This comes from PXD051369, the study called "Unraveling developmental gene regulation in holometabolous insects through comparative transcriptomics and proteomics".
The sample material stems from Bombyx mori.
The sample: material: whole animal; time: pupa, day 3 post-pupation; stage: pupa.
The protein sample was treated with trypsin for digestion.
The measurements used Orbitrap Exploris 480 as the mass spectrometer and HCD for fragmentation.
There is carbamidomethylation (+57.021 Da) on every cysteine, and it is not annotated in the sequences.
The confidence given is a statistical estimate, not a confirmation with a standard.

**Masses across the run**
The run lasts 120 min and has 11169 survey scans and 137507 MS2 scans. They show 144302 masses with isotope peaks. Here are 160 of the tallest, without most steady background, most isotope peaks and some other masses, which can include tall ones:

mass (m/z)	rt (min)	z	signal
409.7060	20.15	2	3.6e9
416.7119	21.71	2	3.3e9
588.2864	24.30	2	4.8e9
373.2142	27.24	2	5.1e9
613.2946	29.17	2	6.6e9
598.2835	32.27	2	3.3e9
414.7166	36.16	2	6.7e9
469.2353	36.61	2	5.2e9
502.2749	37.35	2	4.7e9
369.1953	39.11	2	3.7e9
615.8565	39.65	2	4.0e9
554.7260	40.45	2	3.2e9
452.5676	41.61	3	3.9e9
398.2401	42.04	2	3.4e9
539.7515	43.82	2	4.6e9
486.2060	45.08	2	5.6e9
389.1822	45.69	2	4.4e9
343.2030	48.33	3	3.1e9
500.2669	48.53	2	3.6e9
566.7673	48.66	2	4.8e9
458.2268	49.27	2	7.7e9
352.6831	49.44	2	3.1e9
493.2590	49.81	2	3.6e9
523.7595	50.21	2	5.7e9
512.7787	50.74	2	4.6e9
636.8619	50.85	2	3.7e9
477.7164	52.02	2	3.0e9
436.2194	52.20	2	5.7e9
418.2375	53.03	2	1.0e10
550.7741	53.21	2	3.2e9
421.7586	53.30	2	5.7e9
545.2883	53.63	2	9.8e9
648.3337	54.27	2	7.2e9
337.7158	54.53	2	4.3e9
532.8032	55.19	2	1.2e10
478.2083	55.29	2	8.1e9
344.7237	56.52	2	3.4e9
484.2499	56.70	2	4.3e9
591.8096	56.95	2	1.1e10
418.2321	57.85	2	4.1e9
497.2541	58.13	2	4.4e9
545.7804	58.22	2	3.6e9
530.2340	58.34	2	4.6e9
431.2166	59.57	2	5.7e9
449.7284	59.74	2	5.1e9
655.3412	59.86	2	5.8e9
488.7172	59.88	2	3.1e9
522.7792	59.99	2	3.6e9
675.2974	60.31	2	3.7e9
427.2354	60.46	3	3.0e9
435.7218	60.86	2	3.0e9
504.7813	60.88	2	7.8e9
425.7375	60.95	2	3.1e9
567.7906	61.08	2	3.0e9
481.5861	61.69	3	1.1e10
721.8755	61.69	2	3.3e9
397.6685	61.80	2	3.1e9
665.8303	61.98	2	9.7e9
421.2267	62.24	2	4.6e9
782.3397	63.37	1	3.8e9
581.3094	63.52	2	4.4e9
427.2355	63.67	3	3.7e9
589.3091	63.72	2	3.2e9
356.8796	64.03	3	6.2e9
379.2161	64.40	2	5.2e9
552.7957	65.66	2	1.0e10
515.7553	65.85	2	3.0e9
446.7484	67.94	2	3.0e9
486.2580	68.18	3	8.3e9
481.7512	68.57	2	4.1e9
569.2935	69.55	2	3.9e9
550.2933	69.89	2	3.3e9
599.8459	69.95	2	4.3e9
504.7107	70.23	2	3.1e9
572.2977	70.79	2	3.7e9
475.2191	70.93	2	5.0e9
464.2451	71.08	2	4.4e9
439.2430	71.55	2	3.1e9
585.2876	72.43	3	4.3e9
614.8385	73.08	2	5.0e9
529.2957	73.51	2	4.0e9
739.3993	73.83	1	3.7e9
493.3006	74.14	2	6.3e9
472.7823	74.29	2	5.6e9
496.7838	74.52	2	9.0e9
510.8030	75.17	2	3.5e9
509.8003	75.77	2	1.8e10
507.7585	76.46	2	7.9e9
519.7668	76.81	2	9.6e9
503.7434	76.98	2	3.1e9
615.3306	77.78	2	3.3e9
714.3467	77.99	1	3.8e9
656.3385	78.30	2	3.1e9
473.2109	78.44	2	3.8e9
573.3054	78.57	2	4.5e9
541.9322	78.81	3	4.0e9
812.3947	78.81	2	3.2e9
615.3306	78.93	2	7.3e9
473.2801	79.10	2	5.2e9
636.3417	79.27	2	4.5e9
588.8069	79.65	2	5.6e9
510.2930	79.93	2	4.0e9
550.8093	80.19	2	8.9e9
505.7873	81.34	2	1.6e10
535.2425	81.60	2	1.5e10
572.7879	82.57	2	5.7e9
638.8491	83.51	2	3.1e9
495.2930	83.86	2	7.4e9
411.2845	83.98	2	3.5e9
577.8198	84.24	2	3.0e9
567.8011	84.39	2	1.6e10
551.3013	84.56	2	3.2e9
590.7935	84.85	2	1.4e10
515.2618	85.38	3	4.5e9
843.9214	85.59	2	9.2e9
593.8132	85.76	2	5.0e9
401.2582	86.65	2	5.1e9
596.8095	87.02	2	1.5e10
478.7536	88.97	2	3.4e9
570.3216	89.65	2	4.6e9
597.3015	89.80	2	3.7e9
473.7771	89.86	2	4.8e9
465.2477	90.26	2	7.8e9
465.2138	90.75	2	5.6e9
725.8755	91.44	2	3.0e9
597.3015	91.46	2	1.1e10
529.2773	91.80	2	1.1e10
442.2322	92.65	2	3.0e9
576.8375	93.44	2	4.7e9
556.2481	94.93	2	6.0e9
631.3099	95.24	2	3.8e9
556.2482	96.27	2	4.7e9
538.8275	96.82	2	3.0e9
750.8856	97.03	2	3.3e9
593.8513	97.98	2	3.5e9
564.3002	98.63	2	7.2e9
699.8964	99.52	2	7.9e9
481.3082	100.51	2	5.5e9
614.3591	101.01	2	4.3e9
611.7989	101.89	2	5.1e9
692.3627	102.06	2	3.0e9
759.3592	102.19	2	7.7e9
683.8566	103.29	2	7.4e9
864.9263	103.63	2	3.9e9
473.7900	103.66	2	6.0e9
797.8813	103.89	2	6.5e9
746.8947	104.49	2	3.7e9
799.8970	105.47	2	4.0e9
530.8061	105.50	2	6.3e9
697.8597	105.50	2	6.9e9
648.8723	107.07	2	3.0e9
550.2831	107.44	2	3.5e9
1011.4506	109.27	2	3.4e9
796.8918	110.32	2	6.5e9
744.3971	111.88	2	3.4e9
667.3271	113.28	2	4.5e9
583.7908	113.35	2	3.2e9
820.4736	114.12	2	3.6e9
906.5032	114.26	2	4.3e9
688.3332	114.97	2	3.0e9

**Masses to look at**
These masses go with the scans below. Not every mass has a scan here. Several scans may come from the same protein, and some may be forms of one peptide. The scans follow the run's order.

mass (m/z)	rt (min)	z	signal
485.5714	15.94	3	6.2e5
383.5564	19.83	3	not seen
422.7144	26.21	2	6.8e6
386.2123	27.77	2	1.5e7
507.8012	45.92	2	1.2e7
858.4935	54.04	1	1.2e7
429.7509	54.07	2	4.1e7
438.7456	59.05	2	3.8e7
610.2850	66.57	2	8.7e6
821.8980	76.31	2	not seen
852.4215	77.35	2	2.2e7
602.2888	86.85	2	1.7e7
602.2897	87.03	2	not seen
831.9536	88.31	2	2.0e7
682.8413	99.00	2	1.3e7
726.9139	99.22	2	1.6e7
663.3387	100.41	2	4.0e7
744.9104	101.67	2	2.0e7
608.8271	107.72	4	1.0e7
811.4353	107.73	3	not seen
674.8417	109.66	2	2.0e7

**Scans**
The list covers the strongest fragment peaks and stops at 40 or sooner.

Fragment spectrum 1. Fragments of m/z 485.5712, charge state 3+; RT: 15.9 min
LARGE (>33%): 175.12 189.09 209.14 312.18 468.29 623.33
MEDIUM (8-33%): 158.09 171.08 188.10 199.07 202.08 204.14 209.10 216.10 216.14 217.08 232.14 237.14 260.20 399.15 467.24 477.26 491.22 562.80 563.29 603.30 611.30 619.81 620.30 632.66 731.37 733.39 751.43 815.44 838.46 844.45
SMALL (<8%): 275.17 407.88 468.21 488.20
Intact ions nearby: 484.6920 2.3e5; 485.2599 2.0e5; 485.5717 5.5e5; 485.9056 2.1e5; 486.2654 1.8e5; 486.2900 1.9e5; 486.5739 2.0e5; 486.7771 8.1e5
Annotated peaks: y1-NH3 (158.09), y1 (175.12), internal TN-CO (188.10), a2 (189.09), b2-H2O (199.07), internal NS (202.08), internal TN (216.10), internal SK (216.14), b2 (217.08), y2 (312.18), y10++ (562.80), y11-NH3++ (611.30), y11++ (619.81), y5 (623.33), y6 (751.43), y7 (838.46)
Assignment: DTNTANSKPVDHR (99%)
From: 26S proteasome non-ATPase regulatory subunit 5 (A0A8R2APU6)

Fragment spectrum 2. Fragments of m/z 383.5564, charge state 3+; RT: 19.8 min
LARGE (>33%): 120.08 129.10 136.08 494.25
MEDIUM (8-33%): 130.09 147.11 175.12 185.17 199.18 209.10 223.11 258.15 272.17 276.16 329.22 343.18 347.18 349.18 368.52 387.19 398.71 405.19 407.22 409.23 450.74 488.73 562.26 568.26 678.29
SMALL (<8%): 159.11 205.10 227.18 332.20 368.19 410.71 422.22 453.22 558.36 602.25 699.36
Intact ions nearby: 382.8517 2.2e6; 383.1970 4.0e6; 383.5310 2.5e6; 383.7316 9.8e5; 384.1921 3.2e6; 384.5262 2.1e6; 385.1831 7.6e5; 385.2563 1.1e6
Annotated peaks: y1 (175.12), a2 (185.17), y2 (272.17), y3 (409.23), y7-NH3++ (410.71)
Assignment: VIVQGDKHPR (30%); RLTRFQAEK (30%); other (40%)
More than one peptide fits the precursor and some of the fragments.
From: Insulin-degrading enzyme (A0A8R2G9J9), if the peptide is right

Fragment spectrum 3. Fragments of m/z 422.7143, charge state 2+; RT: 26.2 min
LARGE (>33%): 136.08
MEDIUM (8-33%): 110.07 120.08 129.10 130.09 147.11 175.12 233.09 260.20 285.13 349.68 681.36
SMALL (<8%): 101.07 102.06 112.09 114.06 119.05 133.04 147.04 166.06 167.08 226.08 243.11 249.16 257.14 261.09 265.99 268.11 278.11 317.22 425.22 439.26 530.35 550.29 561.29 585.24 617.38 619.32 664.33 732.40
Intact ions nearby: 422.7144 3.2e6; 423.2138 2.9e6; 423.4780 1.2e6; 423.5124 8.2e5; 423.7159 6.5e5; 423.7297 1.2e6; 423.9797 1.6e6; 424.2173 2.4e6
Annotated peaks: -
Assignment: unknown

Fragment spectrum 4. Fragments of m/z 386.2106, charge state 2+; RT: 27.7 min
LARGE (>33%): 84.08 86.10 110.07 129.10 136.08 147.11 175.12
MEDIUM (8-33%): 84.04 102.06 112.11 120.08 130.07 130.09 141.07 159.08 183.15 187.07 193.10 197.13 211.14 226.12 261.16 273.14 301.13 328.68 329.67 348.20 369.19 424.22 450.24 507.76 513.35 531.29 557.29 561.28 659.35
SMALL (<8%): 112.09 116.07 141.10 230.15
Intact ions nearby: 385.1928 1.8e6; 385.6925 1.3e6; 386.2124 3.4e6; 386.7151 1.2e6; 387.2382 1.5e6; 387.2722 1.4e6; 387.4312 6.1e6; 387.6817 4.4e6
Annotated peaks: -
Assignment: unassigned

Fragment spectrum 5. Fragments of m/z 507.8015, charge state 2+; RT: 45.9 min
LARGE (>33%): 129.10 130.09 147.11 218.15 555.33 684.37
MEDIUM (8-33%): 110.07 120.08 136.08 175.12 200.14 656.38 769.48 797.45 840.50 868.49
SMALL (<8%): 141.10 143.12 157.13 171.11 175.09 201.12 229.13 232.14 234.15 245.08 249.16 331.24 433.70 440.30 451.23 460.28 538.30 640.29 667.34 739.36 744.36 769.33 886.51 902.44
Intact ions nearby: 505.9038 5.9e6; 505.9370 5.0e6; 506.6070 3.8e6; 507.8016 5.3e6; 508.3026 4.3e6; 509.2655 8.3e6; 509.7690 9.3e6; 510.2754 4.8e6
Annotated peaks: y1-H2O (129.10), y1-NH3 (130.09), internal AV-CO (143.12), y1 (147.11), internal AV (171.11), y2-H2O (200.14), y2-NH3 (201.12), y2 (218.15), internal DE (245.08), y3 (331.24), b4 (440.30), y4 (460.28), b5-NH3 (538.30), b5 (555.33), a6 (656.38), b6-NH3 (667.34), b6 (684.37), b7 (797.45), a8 (840.50), b8 (868.49)
Assignment: RLAVDEIAK (99%)
From: 26S proteasome non-ATPase regulatory subunit 5 (A0A8R2APU6)

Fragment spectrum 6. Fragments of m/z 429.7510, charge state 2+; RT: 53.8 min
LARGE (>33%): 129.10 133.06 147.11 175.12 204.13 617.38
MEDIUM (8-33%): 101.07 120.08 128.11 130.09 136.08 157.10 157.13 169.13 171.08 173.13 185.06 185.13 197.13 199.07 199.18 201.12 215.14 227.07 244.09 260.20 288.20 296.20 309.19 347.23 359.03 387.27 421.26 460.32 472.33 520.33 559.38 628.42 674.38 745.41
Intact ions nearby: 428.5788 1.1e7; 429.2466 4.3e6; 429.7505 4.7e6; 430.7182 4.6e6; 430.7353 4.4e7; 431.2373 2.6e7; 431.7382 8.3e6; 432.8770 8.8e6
Annotated peaks: y1-H2O (129.10), y1-NH3 (130.09), y1 (147.11), a2 (157.13), b2 (185.13), y2-NH3 (201.12), y6 (674.38), y7 (745.41)
Assignment: LAVDEIAK (90%)
From: 26S proteasome non-ATPase regulatory subunit 5 (A0A8R2APU6)

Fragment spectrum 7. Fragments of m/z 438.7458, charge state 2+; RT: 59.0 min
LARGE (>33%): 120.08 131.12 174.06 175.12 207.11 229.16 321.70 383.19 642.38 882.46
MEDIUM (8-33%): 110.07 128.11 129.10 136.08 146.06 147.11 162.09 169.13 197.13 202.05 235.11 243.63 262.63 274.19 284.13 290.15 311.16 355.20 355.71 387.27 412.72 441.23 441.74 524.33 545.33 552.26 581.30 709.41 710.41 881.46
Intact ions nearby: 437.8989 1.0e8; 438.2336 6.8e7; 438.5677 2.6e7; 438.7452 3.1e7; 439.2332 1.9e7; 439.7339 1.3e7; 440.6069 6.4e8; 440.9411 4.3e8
Annotated peaks: immonium F (120.08), y1-H2O (129.10), y1 (147.11), a2 (207.11), b2 (235.11), internal PGE (284.13), y6++ (321.70), internal PGEV (383.19), y5 (545.33), y6 (642.38)
Assignment: FSPGEVIK (90%)
From: 26S proteasome non-ATPase regulatory subunit 5 (A0A8R2APU6)

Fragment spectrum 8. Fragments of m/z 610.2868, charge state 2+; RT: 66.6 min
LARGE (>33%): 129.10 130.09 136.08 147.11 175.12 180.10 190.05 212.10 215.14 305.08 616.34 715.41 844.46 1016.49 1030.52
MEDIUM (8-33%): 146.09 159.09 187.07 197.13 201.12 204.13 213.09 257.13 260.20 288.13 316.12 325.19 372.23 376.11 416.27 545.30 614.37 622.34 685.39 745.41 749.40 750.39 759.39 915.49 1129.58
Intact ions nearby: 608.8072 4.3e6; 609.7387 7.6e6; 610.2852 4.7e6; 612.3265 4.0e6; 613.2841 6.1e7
Annotated peaks: y1 (175.12), b1 (190.05), b2 (305.08), internal DAE (316.12), y4 (545.30), y5 (616.34), y6 (715.41), y7 (844.46), y8 (915.49), y9 (1030.52)
Assignment: [Acetyl]-M[Oxidation]DAEVAEQLR (99%)
From: 26S proteasome non-ATPase regulatory subunit 5 (A0A8R2APU6)

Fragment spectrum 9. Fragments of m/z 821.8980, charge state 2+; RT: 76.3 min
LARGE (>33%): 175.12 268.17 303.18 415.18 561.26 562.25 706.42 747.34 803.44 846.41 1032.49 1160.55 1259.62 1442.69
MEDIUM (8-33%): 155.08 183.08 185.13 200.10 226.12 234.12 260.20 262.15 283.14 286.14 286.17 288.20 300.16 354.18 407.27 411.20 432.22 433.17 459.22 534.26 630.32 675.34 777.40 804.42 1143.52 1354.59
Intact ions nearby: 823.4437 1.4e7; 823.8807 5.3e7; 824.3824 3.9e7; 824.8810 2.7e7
Annotated peaks: internal GP (155.08), y1 (175.12), b2-NH3 (183.08), b2 (200.10), internal PQ (226.12), internal QGP (283.14), y2 (303.18), b4 (354.18), internal QGPQ (411.20), y3 (432.22), y4 (561.26), y5 (747.34), y6 (846.41), y7 (1032.49), y8-NH3 (1143.52), y8 (1160.55), y11 (1442.69)
Assignment: AQGPQQWVWEEQR picked at isotope +1 (99%)
From: Insulin-degrading enzyme (A0A8R2G9J9)

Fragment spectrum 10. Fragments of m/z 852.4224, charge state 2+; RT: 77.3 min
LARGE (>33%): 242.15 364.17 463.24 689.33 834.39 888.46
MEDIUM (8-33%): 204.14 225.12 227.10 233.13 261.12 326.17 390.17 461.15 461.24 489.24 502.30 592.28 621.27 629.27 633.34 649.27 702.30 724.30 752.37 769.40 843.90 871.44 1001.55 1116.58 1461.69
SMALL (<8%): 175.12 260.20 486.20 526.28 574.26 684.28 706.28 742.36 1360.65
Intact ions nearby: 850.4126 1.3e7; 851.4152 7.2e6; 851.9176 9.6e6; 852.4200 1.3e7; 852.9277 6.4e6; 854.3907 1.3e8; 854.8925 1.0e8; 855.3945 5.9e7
Annotated peaks: b2-NH3 (225.12), b2 (242.15), y2 (260.20), b3-NH3 (326.17), internal TDED (461.15), y4 (502.30), internal PSAMNQ (629.27), y5 (633.34), b6-H2O (684.28), b6 (702.30), y8-NH3 (871.44), y8 (888.46), y9 (1001.55), y10 (1116.58), y12 (1360.65), y13 (1461.69)
Assignment: LQTDEDIPSAMNQLK picked at isotope +1 (99%)
From: 26S proteasome non-ATPase regulatory subunit 5 (A0A8R2APU6)

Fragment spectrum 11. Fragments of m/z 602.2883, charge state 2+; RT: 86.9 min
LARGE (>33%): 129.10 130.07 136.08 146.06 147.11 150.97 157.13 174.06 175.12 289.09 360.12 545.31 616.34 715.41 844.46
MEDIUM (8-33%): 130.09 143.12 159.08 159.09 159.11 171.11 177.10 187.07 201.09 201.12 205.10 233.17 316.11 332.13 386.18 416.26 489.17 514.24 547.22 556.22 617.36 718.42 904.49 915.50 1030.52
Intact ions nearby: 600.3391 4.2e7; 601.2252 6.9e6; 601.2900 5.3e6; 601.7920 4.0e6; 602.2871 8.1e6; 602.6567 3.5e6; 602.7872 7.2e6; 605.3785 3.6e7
Compared with scan 8, this peptide measures about 16.00 Da lighter. Shared peaks include that scan's y1, y4, y5, y6, y7, y8 and y9. Shifted by that mass: that scan's b1 to 174.06, b2 to 289.09.
Annotated peaks: internal VA-CO (143.12), a1 (146.06), internal DA-CO (159.08), internal VA (171.11), b1 (174.06), y1 (175.12), internal DA (187.07), internal AE (201.09), b2 (289.09), internal DAE (316.11), a3 (332.13), b3 (360.12), y3 (416.26), b4 (489.17), y4 (545.31), y5 (616.34), y6 (715.41), y7 (844.46), y8 (915.50), y9 (1030.52)
Assignment: [Acetyl]-MDAEVAEQLR (99%)
From: 26S proteasome non-ATPase regulatory subunit 5 (A0A8R2APU6)

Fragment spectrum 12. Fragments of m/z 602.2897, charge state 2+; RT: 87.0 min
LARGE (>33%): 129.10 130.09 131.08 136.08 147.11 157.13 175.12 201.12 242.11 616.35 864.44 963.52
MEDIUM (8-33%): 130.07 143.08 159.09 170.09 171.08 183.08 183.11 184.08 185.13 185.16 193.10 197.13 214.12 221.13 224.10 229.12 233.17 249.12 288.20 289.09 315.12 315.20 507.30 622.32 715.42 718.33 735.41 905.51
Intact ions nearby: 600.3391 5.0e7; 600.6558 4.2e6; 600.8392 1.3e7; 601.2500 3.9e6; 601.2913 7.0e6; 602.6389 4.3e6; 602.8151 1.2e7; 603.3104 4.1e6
The same precursor as scan 11 and at about the same time. The peaks in common include scan 11's b2, y1, y5 and y6.
Annotated peaks: y1 (175.12), y2 (288.20), b2 (289.09), y5 (616.35), y6 (715.42)
Assignment: [Acetyl]-MDAEVAEQLR (90%)
From: 26S proteasome non-ATPase regulatory subunit 5 (A0A8R2APU6)

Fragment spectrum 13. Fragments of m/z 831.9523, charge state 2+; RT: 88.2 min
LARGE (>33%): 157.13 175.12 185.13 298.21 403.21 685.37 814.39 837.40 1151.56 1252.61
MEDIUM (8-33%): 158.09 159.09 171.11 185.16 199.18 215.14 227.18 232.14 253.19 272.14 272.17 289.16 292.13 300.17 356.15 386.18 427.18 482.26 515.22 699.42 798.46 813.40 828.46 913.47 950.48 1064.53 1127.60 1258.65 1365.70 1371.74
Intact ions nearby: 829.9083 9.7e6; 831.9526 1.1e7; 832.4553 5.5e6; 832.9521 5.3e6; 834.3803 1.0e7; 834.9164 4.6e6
Annotated peaks: a2 (157.13), b2 (185.13), internal IL-CO (199.18), internal IT (215.14), internal IL (227.18), b3 (298.21), internal PEE (356.15), internal PEEA (427.18), y4 (482.26), y7 (837.40), y8 (950.48), y9 (1064.53), y10 (1151.56), y11 (1252.61), y12 (1365.70)
Assignment: AILITSNLPEEAYTK (99%)
From: 26S proteasome non-ATPase regulatory subunit 5 (A0A8R2APU6)

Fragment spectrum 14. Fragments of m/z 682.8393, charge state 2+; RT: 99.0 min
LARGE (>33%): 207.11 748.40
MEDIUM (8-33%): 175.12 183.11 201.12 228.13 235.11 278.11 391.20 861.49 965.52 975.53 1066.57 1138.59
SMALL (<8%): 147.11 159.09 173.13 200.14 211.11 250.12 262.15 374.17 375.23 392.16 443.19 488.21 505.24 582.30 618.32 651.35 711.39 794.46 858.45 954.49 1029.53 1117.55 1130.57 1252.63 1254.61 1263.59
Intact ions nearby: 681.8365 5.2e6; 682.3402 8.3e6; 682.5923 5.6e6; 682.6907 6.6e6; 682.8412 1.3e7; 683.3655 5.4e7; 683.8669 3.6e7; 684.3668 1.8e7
Annotated peaks: y1 (175.12), a2 (207.11), b2 (235.11), y5 (711.39), y6-CH4SO (794.46), y6 (858.45), y8-CH4SO (965.52), y8 (1029.53), y9-CH4SO (1066.57), y9 (1130.57)
Assignment: SFTGNFM[Oxidation]YLLR (99%)
From: 26S proteasome non-ATPase regulatory subunit 5 (A0A8R2APU6)
Probably mixed in: LNYNLPFEISR/2 at m/z 683.36, with b2 (228.13), y2 (262.15), y3 (375.23), b3 (391.20), b4 (505.24), b5 (618.32), y5 (651.35), y6 (748.40), y7 (861.49), y8 (975.53), y9 (1138.59), y10 (1252.63)

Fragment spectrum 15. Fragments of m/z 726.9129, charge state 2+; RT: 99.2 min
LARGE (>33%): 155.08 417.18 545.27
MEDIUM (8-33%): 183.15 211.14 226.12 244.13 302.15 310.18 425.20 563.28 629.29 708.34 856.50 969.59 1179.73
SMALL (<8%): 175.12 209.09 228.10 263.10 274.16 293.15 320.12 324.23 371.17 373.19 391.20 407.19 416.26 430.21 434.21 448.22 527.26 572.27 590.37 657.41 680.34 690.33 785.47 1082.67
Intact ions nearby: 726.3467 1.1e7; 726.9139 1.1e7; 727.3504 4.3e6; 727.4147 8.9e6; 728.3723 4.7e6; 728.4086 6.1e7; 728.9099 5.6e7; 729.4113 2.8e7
Annotated peaks: y1 (175.12), y3 (416.26), y10++ (590.37), y5 (657.41), y6 (785.47), y7 (856.50), y8 (969.59), y9 (1082.67), y10 (1179.73)
Assignment: DGTPLLAQQLLQR (90%)
From: Insulin-degrading enzyme (A0A8R2G9J9)

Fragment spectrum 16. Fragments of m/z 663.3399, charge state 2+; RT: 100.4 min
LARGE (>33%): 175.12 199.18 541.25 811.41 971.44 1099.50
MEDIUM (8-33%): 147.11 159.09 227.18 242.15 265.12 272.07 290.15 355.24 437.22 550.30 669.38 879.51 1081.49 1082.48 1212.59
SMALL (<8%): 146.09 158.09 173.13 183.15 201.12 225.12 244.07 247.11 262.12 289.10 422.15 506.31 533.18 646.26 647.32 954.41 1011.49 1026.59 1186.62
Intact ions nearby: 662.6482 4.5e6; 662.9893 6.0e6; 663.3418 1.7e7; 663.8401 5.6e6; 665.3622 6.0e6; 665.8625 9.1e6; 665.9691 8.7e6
Annotated peaks: y1-NH3 (158.09), y1 (175.12), a2 (199.18), b2 (227.18), internal LQ (242.15), internal FN (262.12), internal QC (289.10), y2 (290.15), b3 (355.24), internal CFN (422.15), y3 (437.22), y8-H2O++ (541.25), y4 (550.30), y5-NH3 (647.32), y6 (811.41), y7-NH3 (954.41), y7 (971.44), y8-H2O (1081.49), y8-NH3 (1082.48), y8 (1099.50), y9 (1212.59)
Assignment: ILQCFNIFDR (99%)
From: 26S proteasome non-ATPase regulatory subunit 5 (A0A8R2APU6)

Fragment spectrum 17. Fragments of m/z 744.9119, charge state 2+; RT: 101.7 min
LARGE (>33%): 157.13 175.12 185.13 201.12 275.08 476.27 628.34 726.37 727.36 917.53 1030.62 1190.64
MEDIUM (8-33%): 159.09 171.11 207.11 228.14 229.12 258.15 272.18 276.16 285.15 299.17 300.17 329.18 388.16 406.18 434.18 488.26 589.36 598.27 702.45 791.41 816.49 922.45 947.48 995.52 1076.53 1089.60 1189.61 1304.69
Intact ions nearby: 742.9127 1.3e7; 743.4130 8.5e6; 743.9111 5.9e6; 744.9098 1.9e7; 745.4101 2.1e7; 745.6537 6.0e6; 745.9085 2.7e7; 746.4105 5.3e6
Annotated peaks: a2 (157.13), b2 (185.13), internal IS (201.12), internal LN (228.14), y2-H2O (258.15), internal NC (275.08), y2 (276.16), b3 (299.17), internal LTN (329.18), internal LNC (388.16), y4 (476.27), y5 (589.36), y6 (702.45), y7 (816.49), y8 (917.53), y9 (1030.62), y10 (1190.64), y11 (1304.69)
Assignment: ALNCLTNLISIEK (99%)
From: 26S proteasome non-ATPase regulatory subunit 5 (A0A8R2APU6)

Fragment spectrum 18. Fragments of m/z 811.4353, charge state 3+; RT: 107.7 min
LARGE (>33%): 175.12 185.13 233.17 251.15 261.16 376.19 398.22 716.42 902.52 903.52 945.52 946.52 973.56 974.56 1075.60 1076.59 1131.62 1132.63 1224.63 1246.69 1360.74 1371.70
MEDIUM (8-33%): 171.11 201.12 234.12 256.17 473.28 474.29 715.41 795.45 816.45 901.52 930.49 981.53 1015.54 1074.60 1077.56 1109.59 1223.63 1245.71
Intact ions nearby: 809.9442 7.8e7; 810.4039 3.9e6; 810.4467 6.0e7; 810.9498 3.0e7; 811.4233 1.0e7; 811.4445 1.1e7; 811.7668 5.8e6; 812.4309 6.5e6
Annotated peaks: y1 (175.12), b2 (185.13), b3 (256.17), y7 (795.45), y16++ (930.49), y8 (981.53), y18++ (1015.54), y9 (1109.59)
Assignment: LAAFGLLDAVSQHQWGHELIAR (90%)
From: 26S proteasome non-ATPase regulatory subunit 5 (A0A8R2APU6)
Probably mixed in: FLDLGTASVLEGQLR/2 at m/z 809.95, with b2 (261.16), b3 (376.19), y4 (473.28), y6 (715.41), y8 (901.52)

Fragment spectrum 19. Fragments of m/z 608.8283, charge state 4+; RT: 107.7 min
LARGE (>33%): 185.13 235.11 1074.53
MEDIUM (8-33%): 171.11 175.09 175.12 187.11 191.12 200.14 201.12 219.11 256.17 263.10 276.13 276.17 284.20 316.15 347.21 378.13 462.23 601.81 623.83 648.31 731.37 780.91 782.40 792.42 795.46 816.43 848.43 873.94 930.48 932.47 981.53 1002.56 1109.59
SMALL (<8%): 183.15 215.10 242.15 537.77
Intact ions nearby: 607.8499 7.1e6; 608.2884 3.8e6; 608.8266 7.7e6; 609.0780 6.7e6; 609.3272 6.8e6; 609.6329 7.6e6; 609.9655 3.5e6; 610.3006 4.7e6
Same neutral mass as scan 18, at another charge and at about the same time. The peaks in common include that scan's b2, b3, y1, y7, y8, y9 and y16++.
Annotated peaks: y1 (175.12), b2 (185.13), b3 (256.17), internal AFG (276.13), internal GLL (284.20), y10++ (623.83), y12++ (731.37), y13++ (780.91), y7 (795.46), y14++ (816.43), y15++ (873.94), y16++ (930.48), y8 (981.53), y9 (1109.59)
Assignment: LAAFGLLDAVSQHQWGHELIAR (99%)
From: 26S proteasome non-ATPase regulatory subunit 5 (A0A8R2APU6)
Probably mixed in: DFDVFKPESLWDTAR/3 at m/z 609.30, with b2 (263.10), y3 (347.21), b3 (378.13), y4 (462.23), y5 (648.31), y7 (848.43), y9 (1074.53)

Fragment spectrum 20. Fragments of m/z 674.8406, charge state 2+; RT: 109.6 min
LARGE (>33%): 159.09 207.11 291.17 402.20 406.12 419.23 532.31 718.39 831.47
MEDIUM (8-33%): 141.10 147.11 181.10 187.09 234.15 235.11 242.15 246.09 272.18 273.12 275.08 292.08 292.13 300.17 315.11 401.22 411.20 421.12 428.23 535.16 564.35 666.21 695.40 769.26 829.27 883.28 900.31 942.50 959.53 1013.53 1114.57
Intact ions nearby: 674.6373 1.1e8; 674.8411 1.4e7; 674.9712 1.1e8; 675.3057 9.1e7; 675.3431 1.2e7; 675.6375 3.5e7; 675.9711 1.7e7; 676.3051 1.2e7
Against scan 14, the neutral mass is about 16.00 Da lighter. Recurring here: that scan's b2. Shifted by that mass: scan 14's y5 to 695.40, y8 to 1013.53, y9 to 1114.57.
Annotated peaks: a2 (207.11), b2 (235.11), y4 (564.35), y5 (695.40), y8 (1013.53), y9 (1114.57)
Assignment: SFTGNFMYLLR (90%)
From: 26S proteasome non-ATPase regulatory subunit 5 (A0A8R2APU6)
Probably mixed in: MNCMEYAYQLWLQGSK/3 at m/z 674.64, with y1 (147.11), y2 (234.15), b2 (246.09), y3 (291.17), b3 (406.12), y4 (419.23), y5 (532.31), b5 (666.21), y6 (718.39), b6 (829.27), y7 (831.47), b7 (900.31), y8 (959.53)

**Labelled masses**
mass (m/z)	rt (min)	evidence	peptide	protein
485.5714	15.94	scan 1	DTNTANSKPVDHR	26S proteasome non-ATPase regulatory subunit 5 (A0A8R2APU6)
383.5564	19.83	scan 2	VIVQGDKHPR (only a guess)	Insulin-degrading enzyme (A0A8R2G9J9), if the peptide is right
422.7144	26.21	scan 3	not assigned	-
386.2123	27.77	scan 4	not assigned	-
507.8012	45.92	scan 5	RLAVDEIAK	26S proteasome non-ATPase regulatory subunit 5 (A0A8R2APU6)
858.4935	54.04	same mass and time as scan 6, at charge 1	LAVDEIAK	26S proteasome non-ATPase regulatory subunit 5 (A0A8R2APU6)
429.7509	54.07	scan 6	LAVDEIAK	26S proteasome non-ATPase regulatory subunit 5 (A0A8R2APU6)
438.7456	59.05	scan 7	FSPGEVIK	26S proteasome non-ATPase regulatory subunit 5 (A0A8R2APU6)
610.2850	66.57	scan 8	[Acetyl]-M[Oxidation]DAEVAEQLR	26S proteasome non-ATPase regulatory subunit 5 (A0A8R2APU6)
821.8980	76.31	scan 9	AQGPQQWVWEEQR picked at isotope +1	Insulin-degrading enzyme (A0A8R2G9J9)
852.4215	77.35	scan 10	LQTDEDIPSAMNQLK picked at isotope +1	26S proteasome non-ATPase regulatory subunit 5 (A0A8R2APU6)
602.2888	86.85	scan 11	[Acetyl]-MDAEVAEQLR	26S proteasome non-ATPase regulatory subunit 5 (A0A8R2APU6)
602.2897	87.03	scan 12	[Acetyl]-MDAEVAEQLR	26S proteasome non-ATPase regulatory subunit 5 (A0A8R2APU6)
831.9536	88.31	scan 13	AILITSNLPEEAYTK	26S proteasome non-ATPase regulatory subunit 5 (A0A8R2APU6)
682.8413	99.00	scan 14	SFTGNFM[Oxidation]YLLR	26S proteasome non-ATPase regulatory subunit 5 (A0A8R2APU6)
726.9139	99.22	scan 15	DGTPLLAQQLLQR	Insulin-degrading enzyme (A0A8R2G9J9)
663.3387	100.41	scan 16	ILQCFNIFDR	26S proteasome non-ATPase regulatory subunit 5 (A0A8R2APU6)
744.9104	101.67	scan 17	ALNCLTNLISIEK	26S proteasome non-ATPase regulatory subunit 5 (A0A8R2APU6)
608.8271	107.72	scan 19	LAAFGLLDAVSQHQWGHELIAR	26S proteasome non-ATPase regulatory subunit 5 (A0A8R2APU6)
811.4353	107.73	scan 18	LAAFGLLDAVSQHQWGHELIAR	26S proteasome non-ATPase regulatory subunit 5 (A0A8R2APU6)
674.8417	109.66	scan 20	SFTGNFMYLLR	26S proteasome non-ATPase regulatory subunit 5 (A0A8R2APU6)

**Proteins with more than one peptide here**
- Scans 1, 5, 6, 7, 8, 10, 11, 12, 13, 14, 16, 17, 18, 19 and 20: 11 peptides of 26S proteasome non-ATPase regulatory subunit 5 (A0A8R2APU6). These scans cover residues 1-10, 16-30, 52-61, 78-96, 104-112, 148-162, 356-381 and 416-437 of its 504 residues.
- Scans 9 and 15: 2 peptides of Insulin-degrading enzyme (A0A8R2G9J9). These scans cover residues 391-403 and 743-755 of its 1008 residues. Scan 2 may belong here too.